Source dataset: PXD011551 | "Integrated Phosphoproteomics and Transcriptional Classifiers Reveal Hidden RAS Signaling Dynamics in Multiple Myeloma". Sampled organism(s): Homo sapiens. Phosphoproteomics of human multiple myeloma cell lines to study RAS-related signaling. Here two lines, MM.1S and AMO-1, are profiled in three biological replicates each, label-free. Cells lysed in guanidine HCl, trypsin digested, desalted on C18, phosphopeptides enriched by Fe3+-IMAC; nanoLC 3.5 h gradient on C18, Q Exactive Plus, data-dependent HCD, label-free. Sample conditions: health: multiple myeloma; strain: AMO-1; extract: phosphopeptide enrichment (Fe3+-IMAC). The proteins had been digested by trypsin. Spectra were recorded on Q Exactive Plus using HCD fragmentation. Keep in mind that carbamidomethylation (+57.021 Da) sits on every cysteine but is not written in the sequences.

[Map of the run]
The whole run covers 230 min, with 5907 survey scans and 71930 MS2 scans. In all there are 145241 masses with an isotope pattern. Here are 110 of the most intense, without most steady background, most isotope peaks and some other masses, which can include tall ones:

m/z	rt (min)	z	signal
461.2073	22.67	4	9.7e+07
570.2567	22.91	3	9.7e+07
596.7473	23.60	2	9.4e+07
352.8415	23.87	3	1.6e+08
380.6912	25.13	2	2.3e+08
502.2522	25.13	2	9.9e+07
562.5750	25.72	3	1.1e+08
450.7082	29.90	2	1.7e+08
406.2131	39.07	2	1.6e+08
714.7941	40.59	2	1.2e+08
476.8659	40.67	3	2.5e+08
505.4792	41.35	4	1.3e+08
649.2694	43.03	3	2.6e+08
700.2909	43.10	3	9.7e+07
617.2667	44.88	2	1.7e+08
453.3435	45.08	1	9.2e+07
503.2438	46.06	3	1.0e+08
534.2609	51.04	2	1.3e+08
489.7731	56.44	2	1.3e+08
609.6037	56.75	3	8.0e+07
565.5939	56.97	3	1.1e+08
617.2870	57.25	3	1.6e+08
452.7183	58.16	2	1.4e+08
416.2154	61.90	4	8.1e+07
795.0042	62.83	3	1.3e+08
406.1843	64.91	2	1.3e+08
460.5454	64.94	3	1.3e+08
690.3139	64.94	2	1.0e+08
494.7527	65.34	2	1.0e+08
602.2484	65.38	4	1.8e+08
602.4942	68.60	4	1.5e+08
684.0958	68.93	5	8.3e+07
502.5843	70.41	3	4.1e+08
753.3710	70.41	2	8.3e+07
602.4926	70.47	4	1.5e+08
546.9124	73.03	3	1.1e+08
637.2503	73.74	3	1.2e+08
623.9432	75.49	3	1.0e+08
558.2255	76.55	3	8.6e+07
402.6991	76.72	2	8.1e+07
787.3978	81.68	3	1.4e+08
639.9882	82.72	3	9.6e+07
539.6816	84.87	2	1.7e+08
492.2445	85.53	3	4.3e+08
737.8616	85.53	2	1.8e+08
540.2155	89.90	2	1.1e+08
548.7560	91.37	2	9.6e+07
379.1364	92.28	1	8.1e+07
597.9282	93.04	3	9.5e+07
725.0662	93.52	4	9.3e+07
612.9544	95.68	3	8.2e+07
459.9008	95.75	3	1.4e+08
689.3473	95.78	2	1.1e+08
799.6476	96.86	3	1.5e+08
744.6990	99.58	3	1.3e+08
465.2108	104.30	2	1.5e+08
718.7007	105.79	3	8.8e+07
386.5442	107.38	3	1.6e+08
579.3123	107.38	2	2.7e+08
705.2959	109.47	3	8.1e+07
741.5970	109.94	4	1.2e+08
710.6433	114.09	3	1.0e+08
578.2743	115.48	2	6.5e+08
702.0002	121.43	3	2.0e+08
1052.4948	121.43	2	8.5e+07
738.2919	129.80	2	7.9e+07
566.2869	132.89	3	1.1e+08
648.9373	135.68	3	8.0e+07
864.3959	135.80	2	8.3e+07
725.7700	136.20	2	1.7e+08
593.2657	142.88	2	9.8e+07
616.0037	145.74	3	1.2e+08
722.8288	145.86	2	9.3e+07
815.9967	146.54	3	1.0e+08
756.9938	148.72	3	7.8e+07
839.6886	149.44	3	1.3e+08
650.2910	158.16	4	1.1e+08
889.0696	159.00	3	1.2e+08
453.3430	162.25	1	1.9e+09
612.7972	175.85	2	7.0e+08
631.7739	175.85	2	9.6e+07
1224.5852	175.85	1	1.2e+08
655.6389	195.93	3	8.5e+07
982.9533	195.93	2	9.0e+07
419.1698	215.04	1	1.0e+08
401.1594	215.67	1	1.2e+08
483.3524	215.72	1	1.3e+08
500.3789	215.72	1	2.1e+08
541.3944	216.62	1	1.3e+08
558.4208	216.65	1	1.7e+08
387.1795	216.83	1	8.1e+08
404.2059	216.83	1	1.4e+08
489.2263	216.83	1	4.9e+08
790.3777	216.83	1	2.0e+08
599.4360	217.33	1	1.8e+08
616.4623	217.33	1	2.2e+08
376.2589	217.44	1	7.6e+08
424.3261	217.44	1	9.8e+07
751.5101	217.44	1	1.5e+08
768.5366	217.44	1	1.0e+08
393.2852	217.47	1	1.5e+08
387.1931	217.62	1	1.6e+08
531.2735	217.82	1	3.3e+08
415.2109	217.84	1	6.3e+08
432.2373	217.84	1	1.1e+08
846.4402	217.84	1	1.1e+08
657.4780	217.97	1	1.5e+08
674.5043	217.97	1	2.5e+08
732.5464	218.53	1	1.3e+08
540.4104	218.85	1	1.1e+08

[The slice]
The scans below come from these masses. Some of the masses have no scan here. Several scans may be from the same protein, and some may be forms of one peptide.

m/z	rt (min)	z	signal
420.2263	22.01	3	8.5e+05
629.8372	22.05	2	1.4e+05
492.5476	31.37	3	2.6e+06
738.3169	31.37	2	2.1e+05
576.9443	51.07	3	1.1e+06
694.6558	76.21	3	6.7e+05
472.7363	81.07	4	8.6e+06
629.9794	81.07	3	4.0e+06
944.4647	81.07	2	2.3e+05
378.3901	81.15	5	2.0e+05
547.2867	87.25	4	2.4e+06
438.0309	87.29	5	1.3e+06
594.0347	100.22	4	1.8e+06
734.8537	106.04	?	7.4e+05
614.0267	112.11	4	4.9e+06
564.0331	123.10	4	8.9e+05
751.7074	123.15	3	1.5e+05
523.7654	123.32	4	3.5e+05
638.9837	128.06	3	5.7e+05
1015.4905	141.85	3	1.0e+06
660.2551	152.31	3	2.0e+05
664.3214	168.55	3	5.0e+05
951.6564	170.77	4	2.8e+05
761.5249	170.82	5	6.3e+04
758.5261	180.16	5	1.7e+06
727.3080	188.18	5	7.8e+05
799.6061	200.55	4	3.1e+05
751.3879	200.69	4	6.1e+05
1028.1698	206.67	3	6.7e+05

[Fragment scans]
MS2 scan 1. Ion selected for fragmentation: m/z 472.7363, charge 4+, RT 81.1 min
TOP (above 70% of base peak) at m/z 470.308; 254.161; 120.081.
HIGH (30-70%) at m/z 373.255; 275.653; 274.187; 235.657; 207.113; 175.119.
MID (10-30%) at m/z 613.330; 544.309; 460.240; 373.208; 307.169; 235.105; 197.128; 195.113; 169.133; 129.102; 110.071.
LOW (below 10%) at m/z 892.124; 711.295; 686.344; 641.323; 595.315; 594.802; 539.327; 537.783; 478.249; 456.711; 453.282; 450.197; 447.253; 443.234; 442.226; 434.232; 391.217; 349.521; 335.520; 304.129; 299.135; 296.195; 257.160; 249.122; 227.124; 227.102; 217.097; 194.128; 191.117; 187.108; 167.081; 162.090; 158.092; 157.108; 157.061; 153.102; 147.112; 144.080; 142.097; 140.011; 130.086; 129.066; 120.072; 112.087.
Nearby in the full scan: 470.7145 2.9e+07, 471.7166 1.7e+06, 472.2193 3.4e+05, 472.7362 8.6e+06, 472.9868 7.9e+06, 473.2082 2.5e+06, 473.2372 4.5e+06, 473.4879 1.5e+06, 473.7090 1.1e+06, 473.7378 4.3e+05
Assignments: 110.071 is imm H; 112.087 is imm R-17; 120.081 is imm F; 157.108 is y1-18; 158.092 is y1-17; 169.133 is int(PV-28); 175.119 is y1; 187.108 is b3-18^2; 197.128 is int(PV); 207.113 is int(FS-28); 217.097 is int(FS-18); 227.102 is int(PE); 235.105 is int(FS); 235.657 is y4^2; 254.161 is b2; 257.160 is y2-17; 274.187 is y2; 296.195 is int(PVV); 299.135 is int(SNP); 373.208 is b3-18; 373.255 is y3; 391.217 is b3; 443.234 is b8-98^2; 453.282 is y4-17; 456.711 is b7^2; 460.240 is b4-98; 470.308 is y4
Proposed sequence: RPHS(+79.97)PEKAFSSNPVVR
ID confidence: 95%
Other candidates: nothing close
From: Nuclear cap-binding protein subunit 3 (NCBP3, Q53F19)

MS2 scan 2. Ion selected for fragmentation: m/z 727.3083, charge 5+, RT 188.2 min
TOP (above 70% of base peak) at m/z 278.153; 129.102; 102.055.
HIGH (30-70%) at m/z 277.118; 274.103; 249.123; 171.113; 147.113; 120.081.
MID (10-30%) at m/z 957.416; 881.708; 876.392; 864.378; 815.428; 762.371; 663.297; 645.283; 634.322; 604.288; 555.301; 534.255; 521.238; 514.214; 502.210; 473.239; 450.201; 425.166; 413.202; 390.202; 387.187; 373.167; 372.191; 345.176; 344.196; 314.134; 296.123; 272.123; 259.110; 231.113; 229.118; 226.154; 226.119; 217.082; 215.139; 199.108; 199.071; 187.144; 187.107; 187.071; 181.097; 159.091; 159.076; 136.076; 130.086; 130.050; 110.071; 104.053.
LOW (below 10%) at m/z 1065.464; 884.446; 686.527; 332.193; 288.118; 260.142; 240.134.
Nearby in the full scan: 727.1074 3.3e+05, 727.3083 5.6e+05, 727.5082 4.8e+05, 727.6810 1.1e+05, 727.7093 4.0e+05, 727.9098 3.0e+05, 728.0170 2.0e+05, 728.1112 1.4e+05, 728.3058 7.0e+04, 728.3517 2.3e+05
Assignments: 102.055 is a1; 104.053 is imm M; 110.071 is imm H; 120.081 is imm F; 129.102 is y1-18; 130.086 is y1-17; 147.113 is y1; 159.076 is int(TG); 159.091 is imm W; 171.113 is int(PT-28); 181.097 is int(PT-18); 187.071 is int(DA); 187.144 is int(IT-28); 199.071 is int(TD-18); 199.108 is int(PT); 215.139 is int(IT); 217.082 is int(TD); 229.118 is int(VE); 249.123 is a2; 259.110 is b2-18; 260.142 is y2-18; 272.123 is int(GDV); 274.103 is int(TGD); 277.118 is b2; 278.153 is y2; 288.118 is int(TDA); 296.123 is int(PTD-18); 314.134 is int(PTD); 372.191 is b3-18; 387.187 is int(EEK); 390.202 is b3; 450.201 is y4; 473.239 is b4-18; 514.214 is int(PTDAE); 521.238 is y5; 634.322 is y6; 645.283 is b6-18; 663.297 is b6; 762.371 is b7; 864.378 is y15-98^2; 957.416 is y16-98^2; 1065.464 is y18-98^2
Proposed sequence: EFITGDVEPTDAESEWHS(+79.97)ENEEEEKLAGDMK via the M+1 peak
ID confidence: 85%
Other candidates: nothing close
From: Nucleosome assembly protein 1-like 4 (NAP1L4, Q99733)

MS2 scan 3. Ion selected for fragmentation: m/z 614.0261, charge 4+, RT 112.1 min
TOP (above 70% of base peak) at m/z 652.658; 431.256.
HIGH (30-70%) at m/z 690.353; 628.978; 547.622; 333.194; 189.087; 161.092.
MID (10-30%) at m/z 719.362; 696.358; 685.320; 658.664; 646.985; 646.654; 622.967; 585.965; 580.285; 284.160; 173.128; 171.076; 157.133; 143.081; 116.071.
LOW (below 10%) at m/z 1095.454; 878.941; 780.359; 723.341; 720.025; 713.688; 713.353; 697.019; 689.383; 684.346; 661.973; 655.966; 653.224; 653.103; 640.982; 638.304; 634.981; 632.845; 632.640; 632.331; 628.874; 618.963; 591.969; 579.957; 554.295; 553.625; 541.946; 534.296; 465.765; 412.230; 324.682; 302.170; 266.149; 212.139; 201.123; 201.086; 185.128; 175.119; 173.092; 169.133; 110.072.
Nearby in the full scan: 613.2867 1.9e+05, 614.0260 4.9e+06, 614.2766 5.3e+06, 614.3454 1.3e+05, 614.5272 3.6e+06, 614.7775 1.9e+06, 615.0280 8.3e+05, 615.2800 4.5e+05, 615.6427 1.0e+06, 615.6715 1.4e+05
Assignments: 110.072 is imm H; 161.092 is a2; 171.076 is b2-18; 175.119 is y1; 189.087 is b2; 284.160 is b3-18; 302.170 is b3; 333.194 is y6-98^2; 412.230 is y4-98; 431.256 is y8-98^2
Proposed sequence: TSLAEDSCLGRHS(+79.97)PVPRPAS(+79.97)R
ID confidence: 55%
Other candidates: TSLAEDS(+79.97)CLGRHSPVPRPAS(+79.97)R [30%]
Positional isomers that this scan does not fully resolve.
From: Nuclear factor of activated T-cells, cytoplasmic 2 (NFATC2, Q13469)

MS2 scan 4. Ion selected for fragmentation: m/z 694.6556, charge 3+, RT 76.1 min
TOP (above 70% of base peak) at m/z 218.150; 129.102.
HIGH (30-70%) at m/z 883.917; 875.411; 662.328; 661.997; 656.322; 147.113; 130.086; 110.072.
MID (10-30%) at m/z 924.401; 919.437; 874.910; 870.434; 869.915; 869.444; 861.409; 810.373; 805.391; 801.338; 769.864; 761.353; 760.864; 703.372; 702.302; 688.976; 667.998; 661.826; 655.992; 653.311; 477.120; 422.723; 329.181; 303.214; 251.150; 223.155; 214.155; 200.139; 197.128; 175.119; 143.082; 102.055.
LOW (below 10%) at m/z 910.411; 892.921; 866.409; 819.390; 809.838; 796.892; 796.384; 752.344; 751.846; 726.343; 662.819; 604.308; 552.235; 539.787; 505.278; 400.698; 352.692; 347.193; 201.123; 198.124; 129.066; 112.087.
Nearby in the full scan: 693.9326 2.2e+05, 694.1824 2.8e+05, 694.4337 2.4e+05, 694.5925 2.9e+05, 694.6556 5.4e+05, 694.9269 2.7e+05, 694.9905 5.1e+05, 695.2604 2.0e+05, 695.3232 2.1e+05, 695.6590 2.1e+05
Assignments: 102.055 is imm E; 112.087 is imm R-17; 129.102 is y1-18; 130.086 is y1-17; 147.113 is y1; 197.128 is int(PV); 200.139 is y2-18; 201.123 is y2-17; 214.155 is a2; 218.150 is y2; 329.181 is y3-18; 347.193 is y3; 539.787 is b10-98^2; 604.308 is b11-98^2; 653.311 is b11^2; 661.826 is b12-98^2; 661.997 is precursor-98^3; 662.328 is y6; 688.976 is precursor-17^3; 702.302 is b12-17^2; 726.343 is b13-98^2; 769.864 is b14-98^2; 809.838 is b14-18^2; 819.390 is b15-98^2; 883.917 is b16-98^2; 919.437 is b17-98^2; 924.401 is b16-17^2
Proposed sequence: QIS(+79.97)DRGPVRSEDESVEAK
ID confidence: 75%
Other candidates: QISDRGPVRS(+79.97)EDESVEAK [15%]
Positional isomers that this scan does not fully resolve.
From: Histone-lysine N-methyltransferase 2B (KMT2B, Q9UMN6)

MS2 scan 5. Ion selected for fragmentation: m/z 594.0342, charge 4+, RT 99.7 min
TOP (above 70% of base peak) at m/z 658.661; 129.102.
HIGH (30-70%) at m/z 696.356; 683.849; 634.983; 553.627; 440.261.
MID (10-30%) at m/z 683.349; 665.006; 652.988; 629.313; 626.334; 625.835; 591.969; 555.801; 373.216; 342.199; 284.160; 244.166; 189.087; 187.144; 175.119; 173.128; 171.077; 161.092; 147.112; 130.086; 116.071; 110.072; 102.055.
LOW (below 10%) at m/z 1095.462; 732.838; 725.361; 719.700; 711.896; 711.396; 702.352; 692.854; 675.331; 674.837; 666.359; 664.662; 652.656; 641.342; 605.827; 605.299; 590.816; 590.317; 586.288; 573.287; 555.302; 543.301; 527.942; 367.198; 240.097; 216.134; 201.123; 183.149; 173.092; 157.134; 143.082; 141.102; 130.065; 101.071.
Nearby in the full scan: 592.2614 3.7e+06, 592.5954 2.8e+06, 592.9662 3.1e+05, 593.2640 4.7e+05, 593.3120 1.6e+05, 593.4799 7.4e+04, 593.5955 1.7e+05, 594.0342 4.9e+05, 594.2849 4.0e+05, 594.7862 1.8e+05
Assignments: 102.055 is imm E; 110.072 is imm H; 161.092 is a2; 171.077 is b2-18; 175.119 is y1; 189.087 is b2; 284.160 is b3-18; 342.199 is y6^2; 440.261 is y8^2; 543.301 is y10-98^2; 586.288 is y15^3
Proposed sequence: TSLAEDSCLGRHS(+79.97)PVPRPASR
ID confidence: 80%
Other candidates: TSLAEDS(+79.97)CLGRHSPVPRPASR [10%]
Positional isomers that this scan does not fully resolve.
From: Nuclear factor of activated T-cells, cytoplasmic 2 (NFATC2, Q13469)

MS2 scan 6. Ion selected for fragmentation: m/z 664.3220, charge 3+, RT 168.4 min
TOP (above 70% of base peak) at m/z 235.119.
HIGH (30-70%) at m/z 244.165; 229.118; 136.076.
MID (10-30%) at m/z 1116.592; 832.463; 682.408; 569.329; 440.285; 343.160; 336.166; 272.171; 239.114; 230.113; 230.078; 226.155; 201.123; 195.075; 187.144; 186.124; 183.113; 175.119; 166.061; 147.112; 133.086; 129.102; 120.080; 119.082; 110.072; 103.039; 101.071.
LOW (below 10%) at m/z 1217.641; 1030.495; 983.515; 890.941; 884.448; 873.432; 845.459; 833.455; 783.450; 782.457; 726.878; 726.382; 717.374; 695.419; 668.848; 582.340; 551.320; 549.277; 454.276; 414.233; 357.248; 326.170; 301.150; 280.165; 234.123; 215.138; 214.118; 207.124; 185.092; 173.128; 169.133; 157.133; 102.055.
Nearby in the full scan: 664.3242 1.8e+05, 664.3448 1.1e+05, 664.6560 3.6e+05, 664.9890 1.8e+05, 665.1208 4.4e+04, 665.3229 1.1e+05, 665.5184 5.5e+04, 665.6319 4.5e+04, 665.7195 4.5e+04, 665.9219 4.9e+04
Assignments: 102.055 is imm E; 110.072 is imm H; 129.102 is y1-18; 136.076 is imm Y; 147.112 is y1; 201.123 is a2; 226.155 is y2-18; 229.118 is b2; 244.165 is y2; 336.166 is int(PHT); 343.160 is b3; 357.248 is y3; 440.285 is y4-98; 569.329 is y5-98; 682.408 is y6-98; 726.382 is y13-98^2; 726.878 is y13-98^2 M+1; 1116.592 is y10-98; 1217.641 is y11-98
Proposed sequence: LDNVPHTPSSYIET(+79.97)LPK
ID confidence: 85%
Other candidates: LDNVPHTPS(+79.97)SYIETLPK [5%]
Positional isomers that this scan does not fully resolve.
From: Nucleosome assembly protein 1-like 4 (NAP1L4, Q99733)

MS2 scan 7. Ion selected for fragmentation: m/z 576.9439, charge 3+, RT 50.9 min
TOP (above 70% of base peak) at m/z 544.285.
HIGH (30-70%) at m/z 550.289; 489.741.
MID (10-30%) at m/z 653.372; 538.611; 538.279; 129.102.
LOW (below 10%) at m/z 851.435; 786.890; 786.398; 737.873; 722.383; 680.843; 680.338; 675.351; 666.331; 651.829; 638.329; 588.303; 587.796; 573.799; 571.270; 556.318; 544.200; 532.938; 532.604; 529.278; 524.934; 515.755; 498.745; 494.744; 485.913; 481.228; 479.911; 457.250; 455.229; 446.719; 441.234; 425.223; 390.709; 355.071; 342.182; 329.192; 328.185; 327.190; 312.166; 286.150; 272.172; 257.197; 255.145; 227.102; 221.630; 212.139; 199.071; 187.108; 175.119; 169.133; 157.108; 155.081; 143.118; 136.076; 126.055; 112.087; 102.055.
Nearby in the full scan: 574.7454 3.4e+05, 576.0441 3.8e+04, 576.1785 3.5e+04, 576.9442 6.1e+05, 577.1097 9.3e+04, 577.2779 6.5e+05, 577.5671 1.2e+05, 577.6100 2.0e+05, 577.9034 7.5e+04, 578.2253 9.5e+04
Assignments: 102.055 is imm E; 112.087 is imm R-17; 155.081 is int(GP); 157.108 is y1-18; 175.119 is y1; 221.630 is b3^2; 227.102 is int(PE); 255.145 is y2-17; 272.172 is y2; 286.150 is b2; 312.166 is y3-17; 327.190 is y6^2; 329.192 is y3; 342.182 is b6^2; 390.709 is b7^2; 425.223 is b3-17; 446.719 is b8-17^2; 455.229 is b8^2; 457.250 is y4; 489.741 is b9-98^2; 544.285 is precursor-98^3; 556.318 is y5; 571.270 is precursor-17^3; 587.796 is b11-98^2; 588.303 is b11-98^2 M+1; 651.829 is b12-98^2; 653.372 is y6; 666.331 is b6-17; 680.338 is b13-98^2; 680.843 is b13-98^2 M+1; 737.873 is y14-98^2; 851.435 is y8-98
Proposed sequence: RERPSGPES(+79.97)PVQGPR
ID confidence: 99%
Other candidates: nothing close
From: Histone-lysine N-methyltransferase 2B (KMT2B, Q9UMN6)

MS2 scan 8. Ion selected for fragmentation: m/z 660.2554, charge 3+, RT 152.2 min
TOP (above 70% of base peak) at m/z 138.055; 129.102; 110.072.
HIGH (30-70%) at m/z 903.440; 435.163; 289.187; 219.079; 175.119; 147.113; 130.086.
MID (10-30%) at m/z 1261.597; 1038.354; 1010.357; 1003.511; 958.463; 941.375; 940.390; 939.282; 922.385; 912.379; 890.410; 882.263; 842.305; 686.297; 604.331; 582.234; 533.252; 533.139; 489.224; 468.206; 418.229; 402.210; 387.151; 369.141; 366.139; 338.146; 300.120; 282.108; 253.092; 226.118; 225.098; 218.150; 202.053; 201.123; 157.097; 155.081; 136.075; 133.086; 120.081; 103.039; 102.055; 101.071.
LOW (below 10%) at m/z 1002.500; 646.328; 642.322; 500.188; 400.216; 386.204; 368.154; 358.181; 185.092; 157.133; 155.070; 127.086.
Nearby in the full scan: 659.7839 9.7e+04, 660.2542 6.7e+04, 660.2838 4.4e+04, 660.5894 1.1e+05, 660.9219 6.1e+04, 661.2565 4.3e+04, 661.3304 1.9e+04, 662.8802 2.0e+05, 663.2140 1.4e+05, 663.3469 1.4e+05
Assignments: 102.055 is imm E; 110.072 is imm H; 120.081 is imm F; 129.102 is y1-18; 130.086 is y1-17; 147.113 is y1; 201.123 is y2-17; 218.150 is y2; 282.108 is int(PSD-18); 289.187 is y3; 300.120 is int(PSD); 387.151 is int(PSDS); 400.216 is y4-18; 418.229 is y4; 604.331 is y6; 903.440 is y9; 1002.500 is y10
Proposed sequence: ADHS(+79.97)FS(+79.97)DGVPSDSVEAAK
ID confidence: 90%
Other candidates: nothing close
From: Nucleosome assembly protein 1-like 4 (NAP1L4, Q99733)

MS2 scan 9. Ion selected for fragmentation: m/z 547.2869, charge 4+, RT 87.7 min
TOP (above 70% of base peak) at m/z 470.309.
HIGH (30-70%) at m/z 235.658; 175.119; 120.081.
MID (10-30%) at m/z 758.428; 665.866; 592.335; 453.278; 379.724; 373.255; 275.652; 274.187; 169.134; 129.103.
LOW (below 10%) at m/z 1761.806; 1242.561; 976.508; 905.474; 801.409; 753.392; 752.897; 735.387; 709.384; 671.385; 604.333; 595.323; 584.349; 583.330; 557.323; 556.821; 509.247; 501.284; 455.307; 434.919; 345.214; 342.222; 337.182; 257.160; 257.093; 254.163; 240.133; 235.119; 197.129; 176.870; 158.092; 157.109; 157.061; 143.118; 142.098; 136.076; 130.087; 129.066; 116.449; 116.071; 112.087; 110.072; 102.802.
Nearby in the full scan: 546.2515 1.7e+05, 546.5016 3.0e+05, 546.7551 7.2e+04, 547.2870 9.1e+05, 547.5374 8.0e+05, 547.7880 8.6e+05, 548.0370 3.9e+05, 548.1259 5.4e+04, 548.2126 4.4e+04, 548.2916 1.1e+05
Compared with scan 1, this peptide measures about 298.20 Da heavier. Shared peaks include scan 1's y1, y2, y3, y4 and y4^2.
Assignments: 110.072 is imm H; 112.087 is imm R-17; 120.081 is imm F; 143.118 is a2; 157.109 is y1-18; 158.092 is y1-17; 169.134 is int(PV-28); 175.119 is y1; 197.129 is int(PV); 235.119 is int(PH); 235.658 is y4^2; 254.163 is int(RP); 257.160 is y2-17; 274.187 is y2; 342.222 is int(GKR); 345.214 is b6^2; 373.255 is y3; 379.724 is b7-98^2; 453.278 is y4-17; 455.307 is b4; 470.309 is y4; 556.821 is b10-98^2; 557.323 is b10-98^2 M+1; 584.349 is y5; 592.335 is b11-98^2; 665.866 is y12^2; 671.385 is y6; 709.384 is b13-98^2; 752.897 is b14-98^2; 753.392 is b14-98^2 M+1; 758.428 is y7; 905.474 is y8; 976.508 is y9
Proposed sequence: LGKRPHS(+79.97)PEKAFSSNPVVR
ID confidence: 99%
Other candidates: nothing close
From: Nuclear cap-binding protein subunit 3 (NCBP3, Q53F19)

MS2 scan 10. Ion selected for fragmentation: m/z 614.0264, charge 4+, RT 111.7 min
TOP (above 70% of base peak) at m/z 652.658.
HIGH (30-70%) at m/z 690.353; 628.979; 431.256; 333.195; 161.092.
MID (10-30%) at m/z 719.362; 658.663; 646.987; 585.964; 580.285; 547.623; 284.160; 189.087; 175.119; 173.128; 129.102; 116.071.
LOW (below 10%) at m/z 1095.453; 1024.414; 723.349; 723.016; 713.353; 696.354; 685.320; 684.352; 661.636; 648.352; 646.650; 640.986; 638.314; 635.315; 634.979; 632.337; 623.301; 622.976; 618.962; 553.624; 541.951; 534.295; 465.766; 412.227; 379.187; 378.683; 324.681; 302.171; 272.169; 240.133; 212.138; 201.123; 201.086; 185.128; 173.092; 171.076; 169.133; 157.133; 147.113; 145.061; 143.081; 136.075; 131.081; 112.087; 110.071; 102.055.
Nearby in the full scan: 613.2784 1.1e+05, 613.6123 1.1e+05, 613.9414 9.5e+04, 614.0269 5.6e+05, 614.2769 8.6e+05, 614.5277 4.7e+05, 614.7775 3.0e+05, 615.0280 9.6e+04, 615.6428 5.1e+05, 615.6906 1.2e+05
Assignments: 102.055 is imm E; 110.071 is imm H; 112.087 is imm R-17; 161.092 is a2; 171.076 is b2-18; 175.119 is y1; 189.087 is b2; 284.160 is b3-18; 302.171 is b3; 333.195 is y6-98^2; 412.227 is y4-98; 431.256 is y8-98^2
Proposed sequence: TSLAEDSCLGRHS(+79.97)PVPRPAS(+79.97)R
ID confidence: 60%
Other candidates: TSLAEDS(+79.97)CLGRHSPVPRPAS(+79.97)R [30%]
Positional isomers that this scan does not fully resolve.
From: Nuclear factor of activated T-cells, cytoplasmic 2 (NFATC2, Q13469)

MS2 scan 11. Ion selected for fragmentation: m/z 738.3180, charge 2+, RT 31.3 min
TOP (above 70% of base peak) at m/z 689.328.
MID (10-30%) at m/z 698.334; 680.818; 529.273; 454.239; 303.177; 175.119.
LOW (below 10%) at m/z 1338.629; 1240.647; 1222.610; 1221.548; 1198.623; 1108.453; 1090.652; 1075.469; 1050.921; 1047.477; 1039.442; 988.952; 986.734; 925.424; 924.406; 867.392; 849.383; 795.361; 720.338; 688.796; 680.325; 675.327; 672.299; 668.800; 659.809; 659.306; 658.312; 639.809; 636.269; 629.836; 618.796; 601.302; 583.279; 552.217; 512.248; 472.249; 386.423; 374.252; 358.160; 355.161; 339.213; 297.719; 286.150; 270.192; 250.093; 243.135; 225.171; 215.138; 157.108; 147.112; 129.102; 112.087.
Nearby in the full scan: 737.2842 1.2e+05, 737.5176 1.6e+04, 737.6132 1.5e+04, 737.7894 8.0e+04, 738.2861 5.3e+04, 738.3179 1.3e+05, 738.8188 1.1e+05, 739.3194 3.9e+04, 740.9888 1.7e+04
Assignments: 112.087 is imm R-17; 157.108 is y1-18; 175.119 is y1; 270.192 is b2; 286.150 is y2-17; 303.177 is y2; 339.213 is b3-98; 355.161 is int(PEQ); 454.239 is b4-98; 512.248 is y4-17; 529.273 is y4; 552.217 is b4; 583.279 is b5-98; 658.312 is y5; 689.328 is precursor-98^2; 720.338 is b6-98; 849.383 is b7-98; 1039.442 is y8; 1075.469 is b9-98; 1221.548 is y10-98
Proposed sequence: RLS(+79.97)DEHEPEQR
ID confidence: 99%
Other candidates: nothing close
From: Lariat debranching enzyme (DBR1, Q9UK59)

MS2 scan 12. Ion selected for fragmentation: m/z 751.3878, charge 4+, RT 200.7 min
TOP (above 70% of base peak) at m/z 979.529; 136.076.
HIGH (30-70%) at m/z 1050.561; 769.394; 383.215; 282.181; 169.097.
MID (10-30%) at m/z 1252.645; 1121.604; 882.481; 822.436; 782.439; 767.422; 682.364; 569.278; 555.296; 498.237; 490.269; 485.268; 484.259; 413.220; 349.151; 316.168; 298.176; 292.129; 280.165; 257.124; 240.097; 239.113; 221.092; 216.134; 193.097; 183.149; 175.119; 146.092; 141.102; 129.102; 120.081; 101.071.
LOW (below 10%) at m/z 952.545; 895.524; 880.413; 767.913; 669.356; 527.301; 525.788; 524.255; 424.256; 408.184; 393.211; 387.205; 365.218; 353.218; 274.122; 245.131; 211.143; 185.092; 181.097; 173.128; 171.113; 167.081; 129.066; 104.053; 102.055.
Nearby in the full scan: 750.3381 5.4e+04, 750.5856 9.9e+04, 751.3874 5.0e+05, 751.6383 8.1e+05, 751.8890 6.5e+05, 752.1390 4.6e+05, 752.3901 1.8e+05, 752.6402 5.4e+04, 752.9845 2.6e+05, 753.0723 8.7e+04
Assignments: 101.071 is imm Q; 104.053 is imm M; 136.076 is imm Y; 141.102 is int(PA-28); 167.081 is int(PS-18); 169.097 is int(PA); 171.113 is int(LG); 175.119 is y1; 183.149 is int(PL-28); 185.092 is int(PS); 193.097 is int(GY-28); 211.143 is int(PL); 216.134 is b2; 221.092 is int(GY); 245.131 is int(LM); 257.124 is int(QQ); 274.122 is int(MAA); 280.165 is int(PSL-18); 282.181 is int(PAL); 292.129 is b5^2; 298.176 is int(PSL); 316.168 is int(ALM); 349.151 is int(GYQ); 353.218 is int(AAPL); 383.215 is y3; 387.205 is int(ALMA); 413.220 is int(PALM); 484.259 is int(PALMA); 485.268 is b5-98; 490.269 is y9^2; 498.237 is y4; 525.788 is y10^2; 555.296 is int(PALMAA); 569.278 is y5; 669.356 is b7-98; 682.364 is y6; 769.394 is y7; 782.439 is b8-98; 822.436 is y16-18^2; 880.413 is b8; 882.481 is y8; 895.524 is b9-98; 952.545 is b10-98; 979.529 is y9; 1050.561 is y10; 1121.604 is y11; 1252.645 is y12
Proposed sequence: SKSLS(+79.97)PSLLGYQQPALMAAPLSLADAHR
ID confidence: 75%
Other candidates: SKS(+79.97)LSPSLLGYQQPALMAAPLSLADAHR [20%]
Positional isomers that this scan does not fully resolve.
From: Nuclear factor of activated T-cells, cytoplasmic 2 (NFATC2, Q13469)

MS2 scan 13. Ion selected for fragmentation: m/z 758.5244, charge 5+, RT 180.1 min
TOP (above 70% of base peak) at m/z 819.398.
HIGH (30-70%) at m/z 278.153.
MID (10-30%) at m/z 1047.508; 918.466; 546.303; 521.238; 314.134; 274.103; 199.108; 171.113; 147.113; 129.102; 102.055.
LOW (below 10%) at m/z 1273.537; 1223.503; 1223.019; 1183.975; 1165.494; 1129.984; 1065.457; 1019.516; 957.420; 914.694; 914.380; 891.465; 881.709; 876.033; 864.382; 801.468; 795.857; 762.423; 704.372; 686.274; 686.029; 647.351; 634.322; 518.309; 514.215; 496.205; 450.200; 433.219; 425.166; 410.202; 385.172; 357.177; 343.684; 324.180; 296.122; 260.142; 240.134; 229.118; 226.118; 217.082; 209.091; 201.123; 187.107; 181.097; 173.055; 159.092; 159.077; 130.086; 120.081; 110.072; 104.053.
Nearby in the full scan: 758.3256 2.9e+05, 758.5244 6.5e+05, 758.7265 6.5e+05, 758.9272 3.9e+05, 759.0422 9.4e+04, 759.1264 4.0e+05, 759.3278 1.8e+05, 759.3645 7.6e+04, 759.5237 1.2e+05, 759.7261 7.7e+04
Assignments: 102.055 is imm E; 104.053 is imm M; 110.072 is imm H; 120.081 is imm F; 129.102 is y1-18; 130.086 is y1-17; 147.113 is y1; 159.077 is int(TG); 159.092 is imm W; 171.113 is int(PT-28); 173.055 is int(GD); 181.097 is int(PT-18); 199.108 is int(PT); 201.123 is int(VE-28); 217.082 is int(TD); 229.118 is int(VE); 260.142 is y2-18; 274.103 is int(TGD); 278.153 is y2; 296.122 is int(PTD-18); 314.134 is int(PTD); 324.180 is b5^2; 343.684 is b6-18^2; 357.177 is int(LAGD); 385.172 is int(PTDA); 410.202 is b7^2; 433.219 is b3; 450.200 is y4; 514.215 is int(PTDAE); 518.309 is a4; 521.238 is y5; 546.303 is b4; 634.322 is y6; 647.351 is b5; 704.372 is b6; 762.423 is y7; 795.857 is y14-98^2; 819.398 is b7; 864.382 is y15-98^2; 891.465 is y8; 918.466 is b8; 957.420 is y16-98^2; 1019.516 is a9; 1047.508 is b9; 1065.457 is y18-98^2; 1129.984 is y19-98^2; 1165.494 is y20-98^2; 1223.019 is y21-98^2; 1273.537 is y22-98^2
Proposed sequence: REFITGDVEPTDAESEWHS(+79.97)ENEEEEKLAGDMK via the M+1 peak
ID confidence: 98%
Other candidates: nothing close
From: Nucleosome assembly protein 1-like 4 (NAP1L4, Q99733)

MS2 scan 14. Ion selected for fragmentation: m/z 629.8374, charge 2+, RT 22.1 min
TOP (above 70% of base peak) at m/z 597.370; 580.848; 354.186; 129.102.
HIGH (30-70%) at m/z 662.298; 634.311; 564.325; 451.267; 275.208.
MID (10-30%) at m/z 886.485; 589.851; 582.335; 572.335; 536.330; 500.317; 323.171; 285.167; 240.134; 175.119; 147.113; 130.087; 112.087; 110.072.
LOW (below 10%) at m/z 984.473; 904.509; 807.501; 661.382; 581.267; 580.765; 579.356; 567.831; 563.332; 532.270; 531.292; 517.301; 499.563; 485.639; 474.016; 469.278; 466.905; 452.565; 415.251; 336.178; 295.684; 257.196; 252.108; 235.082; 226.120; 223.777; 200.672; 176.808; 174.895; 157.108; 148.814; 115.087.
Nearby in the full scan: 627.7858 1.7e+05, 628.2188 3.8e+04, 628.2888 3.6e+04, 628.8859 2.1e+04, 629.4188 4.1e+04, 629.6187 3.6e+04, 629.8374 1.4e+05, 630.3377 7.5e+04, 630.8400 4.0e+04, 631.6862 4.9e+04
Assignments: 112.087 is imm R-17; 129.102 is y1-18; 130.087 is y1-17; 147.113 is y1; 226.120 is int(PQ); 257.196 is y2-18; 275.208 is y2; 285.167 is b2; 323.171 is int(PPQ); 354.186 is b3-98; 451.267 is int(PPQK); 500.317 is y4; 564.325 is b5-98; 580.848 is precursor-98^2; 597.370 is y5; 661.382 is b6-98; 662.298 is b5; 807.501 is y7; 886.485 is b8-98; 984.473 is b8
Proposed sequence: RQS(+79.97)PLPPQKK
ID confidence: 99%
Other candidates: nothing close
From: Protein SET (SET, Q01105)

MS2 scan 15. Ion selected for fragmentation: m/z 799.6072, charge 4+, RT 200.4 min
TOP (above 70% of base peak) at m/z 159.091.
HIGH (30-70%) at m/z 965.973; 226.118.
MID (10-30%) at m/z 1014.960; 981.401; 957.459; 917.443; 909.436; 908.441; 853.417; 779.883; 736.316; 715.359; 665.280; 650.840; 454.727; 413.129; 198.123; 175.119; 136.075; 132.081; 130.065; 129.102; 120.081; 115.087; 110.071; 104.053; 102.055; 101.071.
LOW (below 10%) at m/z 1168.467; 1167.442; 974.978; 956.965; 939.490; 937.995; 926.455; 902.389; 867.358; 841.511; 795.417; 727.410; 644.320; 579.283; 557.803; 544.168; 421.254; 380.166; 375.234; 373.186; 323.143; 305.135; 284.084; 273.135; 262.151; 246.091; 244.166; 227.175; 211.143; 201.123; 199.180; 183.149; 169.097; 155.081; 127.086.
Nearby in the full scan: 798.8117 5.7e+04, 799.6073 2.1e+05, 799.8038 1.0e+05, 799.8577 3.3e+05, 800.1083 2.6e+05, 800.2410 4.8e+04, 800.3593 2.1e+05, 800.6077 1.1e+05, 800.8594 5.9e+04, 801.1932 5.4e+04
Assignments: 101.071 is imm Q; 102.055 is imm E; 104.053 is imm M; 110.071 is imm H; 120.081 is imm F; 127.086 is int(GP-28); 155.081 is int(GP); 159.091 is imm W; 175.119 is y1; 198.123 is int(PQ-28); 201.123 is int(LS); 226.118 is int(PQ); 246.091 is int(MN); 262.151 is y2; 305.135 is b3-18; 323.143 is b3; 373.186 is int(PQF); 375.234 is y3; 380.166 is b4; 421.254 is y7-98^2; 557.803 is y10-98^2; 650.840 is y11-98^2; 665.280 is b7; 715.359 is y12-98^2; 736.316 is b8; 779.883 is y13-98^2; 853.417 is y14-98^2; 867.358 is b9; 917.443 is y15-98^2; 965.973 is y16-98^2; 981.401 is b10; 1014.960 is y16^2
Proposed sequence: ANHGPGMAMNWPQFEEWSADLNRT(+79.97)LSR
ID confidence: 70%
Other candidates: ANHGPGMAMNWPQFEEWS(+79.97)ADLNRTLSR [25%]; ANHGPGMAMNWPQFEEWSADLNRTLS(+79.97)R [5%]
Positional isomers that this scan does not fully resolve.
From: Protein kinase C and casein kinase substrate in neurons protein 2 (PACSIN2, Q9UNF0)

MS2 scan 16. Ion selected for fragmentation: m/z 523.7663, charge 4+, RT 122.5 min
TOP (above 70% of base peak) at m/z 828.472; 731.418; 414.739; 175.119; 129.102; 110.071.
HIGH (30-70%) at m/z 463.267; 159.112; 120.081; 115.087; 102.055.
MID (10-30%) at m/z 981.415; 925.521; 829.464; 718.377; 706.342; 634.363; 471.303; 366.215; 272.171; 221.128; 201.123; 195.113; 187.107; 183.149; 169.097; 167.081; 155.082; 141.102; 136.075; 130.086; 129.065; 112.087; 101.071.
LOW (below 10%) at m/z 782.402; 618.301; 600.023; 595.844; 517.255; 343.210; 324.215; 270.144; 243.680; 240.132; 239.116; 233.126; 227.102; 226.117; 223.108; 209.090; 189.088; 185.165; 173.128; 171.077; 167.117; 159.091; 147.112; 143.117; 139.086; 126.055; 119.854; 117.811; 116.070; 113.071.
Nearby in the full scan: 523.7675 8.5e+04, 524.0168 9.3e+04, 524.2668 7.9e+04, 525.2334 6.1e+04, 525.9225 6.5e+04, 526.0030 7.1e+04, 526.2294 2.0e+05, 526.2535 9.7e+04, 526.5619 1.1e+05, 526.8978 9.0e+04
Assignments: 112.087 is imm R-17; 120.081 is imm F; 136.075 is imm Y; 159.112 is a2; 167.117 is int(PP-28); 169.097 is b2-18; 171.077 is int(ST-18); 175.119 is y1; 187.107 is b2; 189.088 is int(ST); 195.113 is int(PP); 270.144 is b3-18; 272.171 is y2; 343.210 is y3; 366.215 is y6^2; 414.739 is y7^2; 463.267 is y8^2; 471.303 is y4; 634.363 is y5; 731.418 is y6; 828.472 is y7; 925.521 is y8; 981.415 is b9-18
Proposed sequence: VSTFSGRS(+79.97)PPAPPPYKAPR
ID confidence: 65%
Other candidates: VSTFS(+79.97)GRSPPAPPPYKAPR [20%]; VST(+79.97)FSGRSPPAPPPYKAPR [10%]
Positional isomers that this scan does not fully resolve.
From: Histone-lysine N-methyltransferase 2B (KMT2B, Q9UMN6)

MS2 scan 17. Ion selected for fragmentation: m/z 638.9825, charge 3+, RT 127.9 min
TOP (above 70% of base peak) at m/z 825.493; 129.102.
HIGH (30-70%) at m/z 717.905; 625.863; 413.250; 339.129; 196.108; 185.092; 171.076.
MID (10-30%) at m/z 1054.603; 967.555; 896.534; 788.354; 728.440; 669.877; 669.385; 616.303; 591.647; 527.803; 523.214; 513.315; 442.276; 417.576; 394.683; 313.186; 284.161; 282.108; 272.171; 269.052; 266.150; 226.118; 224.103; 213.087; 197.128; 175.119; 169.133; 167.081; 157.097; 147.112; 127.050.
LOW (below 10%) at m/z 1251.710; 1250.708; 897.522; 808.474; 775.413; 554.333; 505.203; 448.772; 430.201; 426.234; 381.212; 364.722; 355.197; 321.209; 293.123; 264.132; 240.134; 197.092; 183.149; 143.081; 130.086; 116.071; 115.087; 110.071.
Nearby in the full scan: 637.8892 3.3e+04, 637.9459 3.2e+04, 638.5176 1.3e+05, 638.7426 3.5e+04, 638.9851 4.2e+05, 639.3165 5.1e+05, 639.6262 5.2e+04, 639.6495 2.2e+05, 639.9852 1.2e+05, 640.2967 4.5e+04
Assignments: 115.087 is int(AA-28); 143.081 is int(AA); 157.097 is int(PS-28); 167.081 is int(PS-18); 169.133 is int(PV-28); 171.076 is b2-98; 175.119 is y1; 185.092 is int(PS); 197.128 is int(PV); 213.087 is int(PD); 240.134 is int(AAP); 266.150 is int(SPV-18); 269.052 is b2; 272.171 is y2; 284.161 is int(SPV); 313.186 is int(PSK); 321.209 is y6^2; 355.197 is int(PVSA); 364.722 is y7^2; 381.212 is int(PSPV); 413.250 is y8^2; 426.234 is int(PVSAA); 442.276 is y4; 448.772 is y9^2; 513.315 is y5; 527.803 is y11^2; 625.863 is y13^2; 669.385 is y14^2; 717.905 is y15^2; 728.440 is y7; 775.413 is y16^2; 808.474 is y8-17; 825.493 is y8; 896.534 is y9; 967.555 is y10; 1054.603 is y11; 1250.708 is y13; 1251.710 is y13 M+1
Proposed sequence: TS(+79.97)PDPSPVSAAPSKAGLPR
ID confidence: 90%
Other candidates: T(+79.97)SPDPSPVSAAPSKAGLPR [5%]
Positional isomers that this scan does not fully resolve.
From: Nuclear factor of activated T-cells, cytoplasmic 2 (NFATC2, Q13469)

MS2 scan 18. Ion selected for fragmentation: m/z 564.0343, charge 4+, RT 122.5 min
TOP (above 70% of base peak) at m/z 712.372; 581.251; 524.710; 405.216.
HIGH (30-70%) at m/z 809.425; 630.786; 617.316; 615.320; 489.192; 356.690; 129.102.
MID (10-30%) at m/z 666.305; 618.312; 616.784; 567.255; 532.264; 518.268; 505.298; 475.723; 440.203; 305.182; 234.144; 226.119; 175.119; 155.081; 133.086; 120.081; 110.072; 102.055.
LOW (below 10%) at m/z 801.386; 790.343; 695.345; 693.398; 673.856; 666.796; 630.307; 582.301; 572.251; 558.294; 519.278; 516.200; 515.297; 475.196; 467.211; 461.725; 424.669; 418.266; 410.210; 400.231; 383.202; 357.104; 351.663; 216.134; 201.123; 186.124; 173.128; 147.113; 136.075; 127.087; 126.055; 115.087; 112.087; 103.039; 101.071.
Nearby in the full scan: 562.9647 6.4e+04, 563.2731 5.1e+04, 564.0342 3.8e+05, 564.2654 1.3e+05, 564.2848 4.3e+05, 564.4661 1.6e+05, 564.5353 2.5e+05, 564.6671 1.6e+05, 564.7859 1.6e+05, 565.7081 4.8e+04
Assignments: 101.071 is imm Q; 102.055 is imm E; 110.072 is imm H; 112.087 is imm R-17; 127.087 is int(PG-28); 155.081 is int(PG); 175.119 is y1; 226.119 is int(PQ); 356.690 is y7^2; 383.202 is y3-17; 400.231 is y3; 405.216 is y8^2; 424.669 is b6^2; 440.203 is b7-98^2; 475.723 is b8-98^2; 489.192 is b7^2; 516.200 is b8-17^2; 524.710 is b8^2; 532.264 is b9-98^2; 558.294 is y5; 572.251 is b9-18^2; 581.251 is b9^2; 615.320 is y6; 617.316 is b11-98^2; 630.786 is b10^2; 666.305 is b11^2; 673.856 is b12-98^2; 695.345 is y7-17; 712.372 is y7; 809.425 is y8
Proposed sequence: RRHS(+79.97)CAEALVALPPGASPQR
ID confidence: 99%
Other candidates: nothing close
From: Nuclear factor of activated T-cells, cytoplasmic 2 (NFATC2, Q13469)

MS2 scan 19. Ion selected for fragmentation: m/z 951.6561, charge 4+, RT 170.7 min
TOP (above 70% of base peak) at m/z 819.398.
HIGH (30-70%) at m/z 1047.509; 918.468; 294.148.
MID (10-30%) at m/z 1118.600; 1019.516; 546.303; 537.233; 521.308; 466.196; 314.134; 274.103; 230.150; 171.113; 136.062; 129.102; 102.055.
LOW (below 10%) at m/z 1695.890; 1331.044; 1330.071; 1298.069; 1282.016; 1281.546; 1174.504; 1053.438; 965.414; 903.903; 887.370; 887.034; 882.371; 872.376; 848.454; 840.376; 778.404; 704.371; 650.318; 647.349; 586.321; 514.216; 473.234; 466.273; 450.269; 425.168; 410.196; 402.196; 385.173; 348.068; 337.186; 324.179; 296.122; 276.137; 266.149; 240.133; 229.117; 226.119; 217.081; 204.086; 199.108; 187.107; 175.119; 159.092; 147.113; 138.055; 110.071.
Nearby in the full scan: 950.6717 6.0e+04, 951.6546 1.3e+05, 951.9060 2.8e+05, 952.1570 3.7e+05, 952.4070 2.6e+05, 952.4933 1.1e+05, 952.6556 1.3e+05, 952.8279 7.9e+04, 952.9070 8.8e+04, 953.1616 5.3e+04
Assignments: 102.055 is imm E; 110.071 is imm H; 129.102 is y1-18; 147.113 is y1; 159.092 is imm W; 171.113 is int(PT-28); 199.108 is int(PT); 217.081 is int(TD); 229.117 is int(VE); 230.150 is y2-64; 274.103 is int(TGD); 276.137 is y2-18; 294.148 is y2; 296.122 is int(PTD-18); 314.134 is int(PTD); 324.179 is b5^2; 385.173 is int(PTDA); 402.196 is y4-64; 466.196 is y4; 473.234 is y5-64; 514.216 is int(PTDAE); 537.233 is y5; 546.303 is b4; 586.321 is y6-64; 647.349 is b5; 650.318 is y6; 704.371 is b6; 778.404 is y7; 819.398 is b7; 872.376 is y15-98^2; 918.468 is b8; 965.414 is y16-98^2; 1019.516 is a9; 1047.509 is b9
Proposed sequence: REFITGDVEPTDAESEWHS(+79.97)ENEEEEKLAGDM(+15.99)K
ID confidence: 85%
Other candidates: nothing close
From: Nucleosome assembly protein 1-like 4 (NAP1L4, Q99733)

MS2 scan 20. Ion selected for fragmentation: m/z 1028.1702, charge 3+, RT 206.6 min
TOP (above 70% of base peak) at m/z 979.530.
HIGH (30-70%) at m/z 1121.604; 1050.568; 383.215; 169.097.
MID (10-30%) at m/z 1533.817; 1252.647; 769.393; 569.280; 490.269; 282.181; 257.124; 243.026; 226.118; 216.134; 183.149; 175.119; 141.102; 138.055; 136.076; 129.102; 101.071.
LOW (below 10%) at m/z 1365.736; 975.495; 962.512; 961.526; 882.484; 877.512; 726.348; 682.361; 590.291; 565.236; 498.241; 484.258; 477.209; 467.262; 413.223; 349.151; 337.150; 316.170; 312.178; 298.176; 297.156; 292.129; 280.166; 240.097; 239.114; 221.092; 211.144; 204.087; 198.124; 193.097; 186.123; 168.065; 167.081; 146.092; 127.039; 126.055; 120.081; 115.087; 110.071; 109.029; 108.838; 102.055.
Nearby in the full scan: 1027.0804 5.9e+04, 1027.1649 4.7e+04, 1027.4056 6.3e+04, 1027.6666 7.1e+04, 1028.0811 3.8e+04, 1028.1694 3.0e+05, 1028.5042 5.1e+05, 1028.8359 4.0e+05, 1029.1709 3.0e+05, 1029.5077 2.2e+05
Assignments: 101.071 is imm Q; 110.071 is imm H; 136.076 is imm Y; 141.102 is int(PA-28); 169.097 is int(PA); 175.119 is y1; 183.149 is int(PL-28); 193.097 is int(GY-28); 198.124 is b2-18; 211.144 is int(PL); 216.134 is b2; 221.092 is int(GY); 226.118 is int(QP); 240.097 is b4-17^2; 257.124 is int(QQ); 280.166 is int(PSL-18); 282.181 is int(PAL); 292.129 is int(YQ); 297.156 is int(QPA); 298.176 is int(PSL); 312.178 is y2; 316.170 is int(ALM); 349.151 is int(GYQ); 383.215 is y3; 413.223 is int(PALM); 477.209 is int(GYQQ); 484.258 is int(PALMA); 490.269 is y9^2; 498.241 is y4; 565.236 is b5-98; 569.280 is y5; 682.361 is y6; 726.348 is b13-98^2; 769.393 is y7; 882.484 is y8; 961.526 is y9-18; 962.512 is y9-17; 975.495 is b9-98; 979.530 is y9; 1050.568 is y10; 1121.604 is y11; 1252.647 is y12; 1365.736 is y13; 1533.817 is y15
Proposed sequence: SKS(+79.97)LS(+79.97)PSLLGYQQPALMAAPLSLADAHR
ID confidence: 65%
Other candidates: SKSLS(+79.97)PS(+79.97)LLGYQQPALMAAPLSLADAHR [15%]; SKS(+79.97)LSPS(+79.97)LLGYQQPALMAAPLSLADAHR [5%]; S(+79.97)KSLS(+79.97)PSLLGYQQPALMAAPLSLADAHR [5%]
Positional isomers that this scan does not fully resolve.
From: Nuclear factor of activated T-cells, cytoplasmic 2 (NFATC2, Q13469)

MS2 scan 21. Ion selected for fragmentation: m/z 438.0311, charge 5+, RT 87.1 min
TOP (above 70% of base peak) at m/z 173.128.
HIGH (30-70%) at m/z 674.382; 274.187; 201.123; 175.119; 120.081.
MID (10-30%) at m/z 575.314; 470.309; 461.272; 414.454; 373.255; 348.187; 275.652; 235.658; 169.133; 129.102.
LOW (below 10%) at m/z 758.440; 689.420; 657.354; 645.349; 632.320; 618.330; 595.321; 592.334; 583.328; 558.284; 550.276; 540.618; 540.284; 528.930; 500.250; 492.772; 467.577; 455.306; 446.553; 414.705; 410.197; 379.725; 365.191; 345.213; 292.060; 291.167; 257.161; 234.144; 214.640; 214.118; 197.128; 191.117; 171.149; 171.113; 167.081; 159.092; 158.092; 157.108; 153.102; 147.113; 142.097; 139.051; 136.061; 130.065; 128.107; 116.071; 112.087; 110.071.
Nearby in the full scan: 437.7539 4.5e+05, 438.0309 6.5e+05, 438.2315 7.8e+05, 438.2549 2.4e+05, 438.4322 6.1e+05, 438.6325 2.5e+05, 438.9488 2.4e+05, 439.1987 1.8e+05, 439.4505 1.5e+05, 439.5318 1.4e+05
Same neutral mass as scan 9, in a different charge state. The peaks in common include scan 9's b4, b6^2, y1, y2, y3, y4 and y4^2.
Assignments: 110.071 is imm H; 112.087 is imm R-17; 120.081 is imm F; 153.102 is b2-18; 157.108 is y1-18; 158.092 is y1-17; 171.113 is b2; 175.119 is y1; 235.658 is y4^2; 257.161 is y2-17; 274.187 is y2; 345.213 is b6^2; 373.255 is y3; 379.725 is b7-98^2; 455.306 is b4; 470.309 is y4; 492.772 is b9-98^2; 592.334 is b11-98^2; 632.320 is b11-18^2; 689.420 is b6; 758.440 is b7-98
Proposed sequence: LGKRPHS(+79.97)PEKAFSSNPVVR
ID confidence: 99%
Other candidates: nothing close
From: Nuclear cap-binding protein subunit 3 (NCBP3, Q53F19)

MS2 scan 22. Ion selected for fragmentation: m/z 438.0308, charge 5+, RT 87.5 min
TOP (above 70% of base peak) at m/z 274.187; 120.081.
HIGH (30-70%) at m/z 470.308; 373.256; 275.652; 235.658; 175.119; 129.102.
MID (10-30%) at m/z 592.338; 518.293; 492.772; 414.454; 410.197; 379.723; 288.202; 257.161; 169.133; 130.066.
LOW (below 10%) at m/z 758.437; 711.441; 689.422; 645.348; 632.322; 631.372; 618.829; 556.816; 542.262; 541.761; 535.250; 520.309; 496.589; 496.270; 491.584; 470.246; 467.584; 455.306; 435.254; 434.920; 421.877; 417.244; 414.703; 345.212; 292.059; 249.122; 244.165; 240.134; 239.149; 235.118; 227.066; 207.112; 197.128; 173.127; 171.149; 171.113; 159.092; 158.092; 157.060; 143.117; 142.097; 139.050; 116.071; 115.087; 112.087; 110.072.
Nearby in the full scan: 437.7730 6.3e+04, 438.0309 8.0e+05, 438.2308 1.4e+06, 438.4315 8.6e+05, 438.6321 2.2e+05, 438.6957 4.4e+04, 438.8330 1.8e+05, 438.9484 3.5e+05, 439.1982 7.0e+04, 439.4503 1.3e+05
Same neutral mass as scan 9, in a different charge state and at about the same time. Recurring here: that scan's b4, b6^2, y1, y2, y3, y4 and y4^2.
Assignments: 110.072 is imm H; 112.087 is imm R-17; 120.081 is imm F; 143.117 is a2; 158.092 is y1-17; 169.133 is int(PV-28); 171.113 is b2; 175.119 is y1; 197.128 is int(PV); 235.118 is int(PH); 235.658 is y4^2; 257.161 is y2-17; 274.187 is y2; 345.212 is b6^2; 373.256 is y3; 379.723 is b7-98^2; 455.306 is b4; 470.308 is y4; 492.772 is b9-98^2; 541.761 is b9^2; 542.262 is b9^2 M+1; 556.816 is b10-98^2; 592.338 is b11-98^2; 632.322 is b11-18^2; 689.422 is b6; 758.437 is b7-98
Proposed sequence: LGKRPHS(+79.97)PEKAFSSNPVVR
ID confidence: 99%
Other candidates: nothing close
From: Nuclear cap-binding protein subunit 3 (NCBP3, Q53F19)

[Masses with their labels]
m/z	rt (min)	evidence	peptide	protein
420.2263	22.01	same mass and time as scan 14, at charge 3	RQS(+79.97)PLPPQKK	SET
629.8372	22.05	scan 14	RQS(+79.97)PLPPQKK	SET
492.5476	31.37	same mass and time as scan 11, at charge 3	RLS(+79.97)DEHEPEQR	DBR1
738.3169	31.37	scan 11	RLS(+79.97)DEHEPEQR	DBR1
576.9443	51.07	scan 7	RERPSGPES(+79.97)PVQGPR	KMT2B
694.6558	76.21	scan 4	QIS(+79.97)DRGPVRSEDESVEAK (site uncertain)	KMT2B
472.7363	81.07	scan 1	RPHS(+79.97)PEKAFSSNPVVR	NCBP3
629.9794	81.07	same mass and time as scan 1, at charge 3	RPHS(+79.97)PEKAFSSNPVVR	NCBP3
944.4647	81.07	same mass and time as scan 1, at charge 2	RPHS(+79.97)PEKAFSSNPVVR	NCBP3
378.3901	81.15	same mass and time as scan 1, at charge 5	RPHS(+79.97)PEKAFSSNPVVR	NCBP3
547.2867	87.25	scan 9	LGKRPHS(+79.97)PEKAFSSNPVVR	NCBP3
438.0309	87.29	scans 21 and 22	LGKRPHS(+79.97)PEKAFSSNPVVR	NCBP3
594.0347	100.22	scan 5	TSLAEDSCLGRHS(+79.97)PVPRPASR (site uncertain)	NFATC2
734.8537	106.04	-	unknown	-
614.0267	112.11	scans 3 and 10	TSLAEDSCLGRHS(+79.97)PVPRPAS(+79.97)R (site uncertain)	NFATC2
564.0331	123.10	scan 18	RRHS(+79.97)CAEALVALPPGASPQR	NFATC2
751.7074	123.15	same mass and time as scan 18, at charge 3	RRHS(+79.97)CAEALVALPPGASPQR	NFATC2
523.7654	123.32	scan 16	VSTFSGRS(+79.97)PPAPPPYKAPR (site uncertain)	KMT2B
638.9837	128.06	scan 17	TS(+79.97)PDPSPVSAAPSKAGLPR (site uncertain)	NFATC2
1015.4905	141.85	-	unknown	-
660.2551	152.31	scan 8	ADHS(+79.97)FS(+79.97)DGVPSDSVEAAK	NAP1L4
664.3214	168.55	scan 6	LDNVPHTPSSYIET(+79.97)LPK (site uncertain)	NAP1L4
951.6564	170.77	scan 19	REFITGDVEPTDAESEWHS(+79.97)ENEEEEKLAGDM(+15.99)K	NAP1L4
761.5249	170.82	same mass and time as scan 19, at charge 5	REFITGDVEPTDAESEWHS(+79.97)ENEEEEKLAGDM(+15.99)K	NAP1L4
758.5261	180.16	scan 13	REFITGDVEPTDAESEWHS(+79.97)ENEEEEKLAGDMK via the M+1 peak	NAP1L4
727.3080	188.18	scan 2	EFITGDVEPTDAESEWHS(+79.97)ENEEEEKLAGDMK via the M+1 peak	NAP1L4
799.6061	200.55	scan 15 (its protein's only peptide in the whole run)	ANHGPGMAMNWPQFEEWSADLNRT(+79.97)LSR (site uncertain)	PACSIN2 (rests on one peptide)
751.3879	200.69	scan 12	SKSLS(+79.97)PSLLGYQQPALMAAPLSLADAHR (site uncertain)	NFATC2
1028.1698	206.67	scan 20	SKS(+79.97)LS(+79.97)PSLLGYQQPALMAAPLSLADAHR (site uncertain)	NFATC2

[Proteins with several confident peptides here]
- Scans 1, 9, 21 and 22: 2 peptides of Nuclear cap-binding protein subunit 3 (NCBP3, Q53F19). These scans cover residues 494-512 of its 620 residues.
- Scans 2, 6, 8, 13 and 19: 4 peptides of Nucleosome assembly protein 1-like 4 (NAP1L4, Q99733). These scans cover residues 2-19, 45-61 and 107-138 of its 375 residues.
- Scans 3, 5, 10, 12, 17, 18 and 20: 4 peptides of Nuclear factor of activated T-cells, cytoplasmic 2 (NFATC2, Q13469). These scans cover residues 224-244, 252-271, 325-343 and 755-782 of its 925 residues.
- Scans 4, 7 and 16: 3 peptides of Histone-lysine N-methyltransferase 2B (KMT2B, Q9UMN6). These scans cover residues 835-867 and 2281-2299 of its 2715 residues.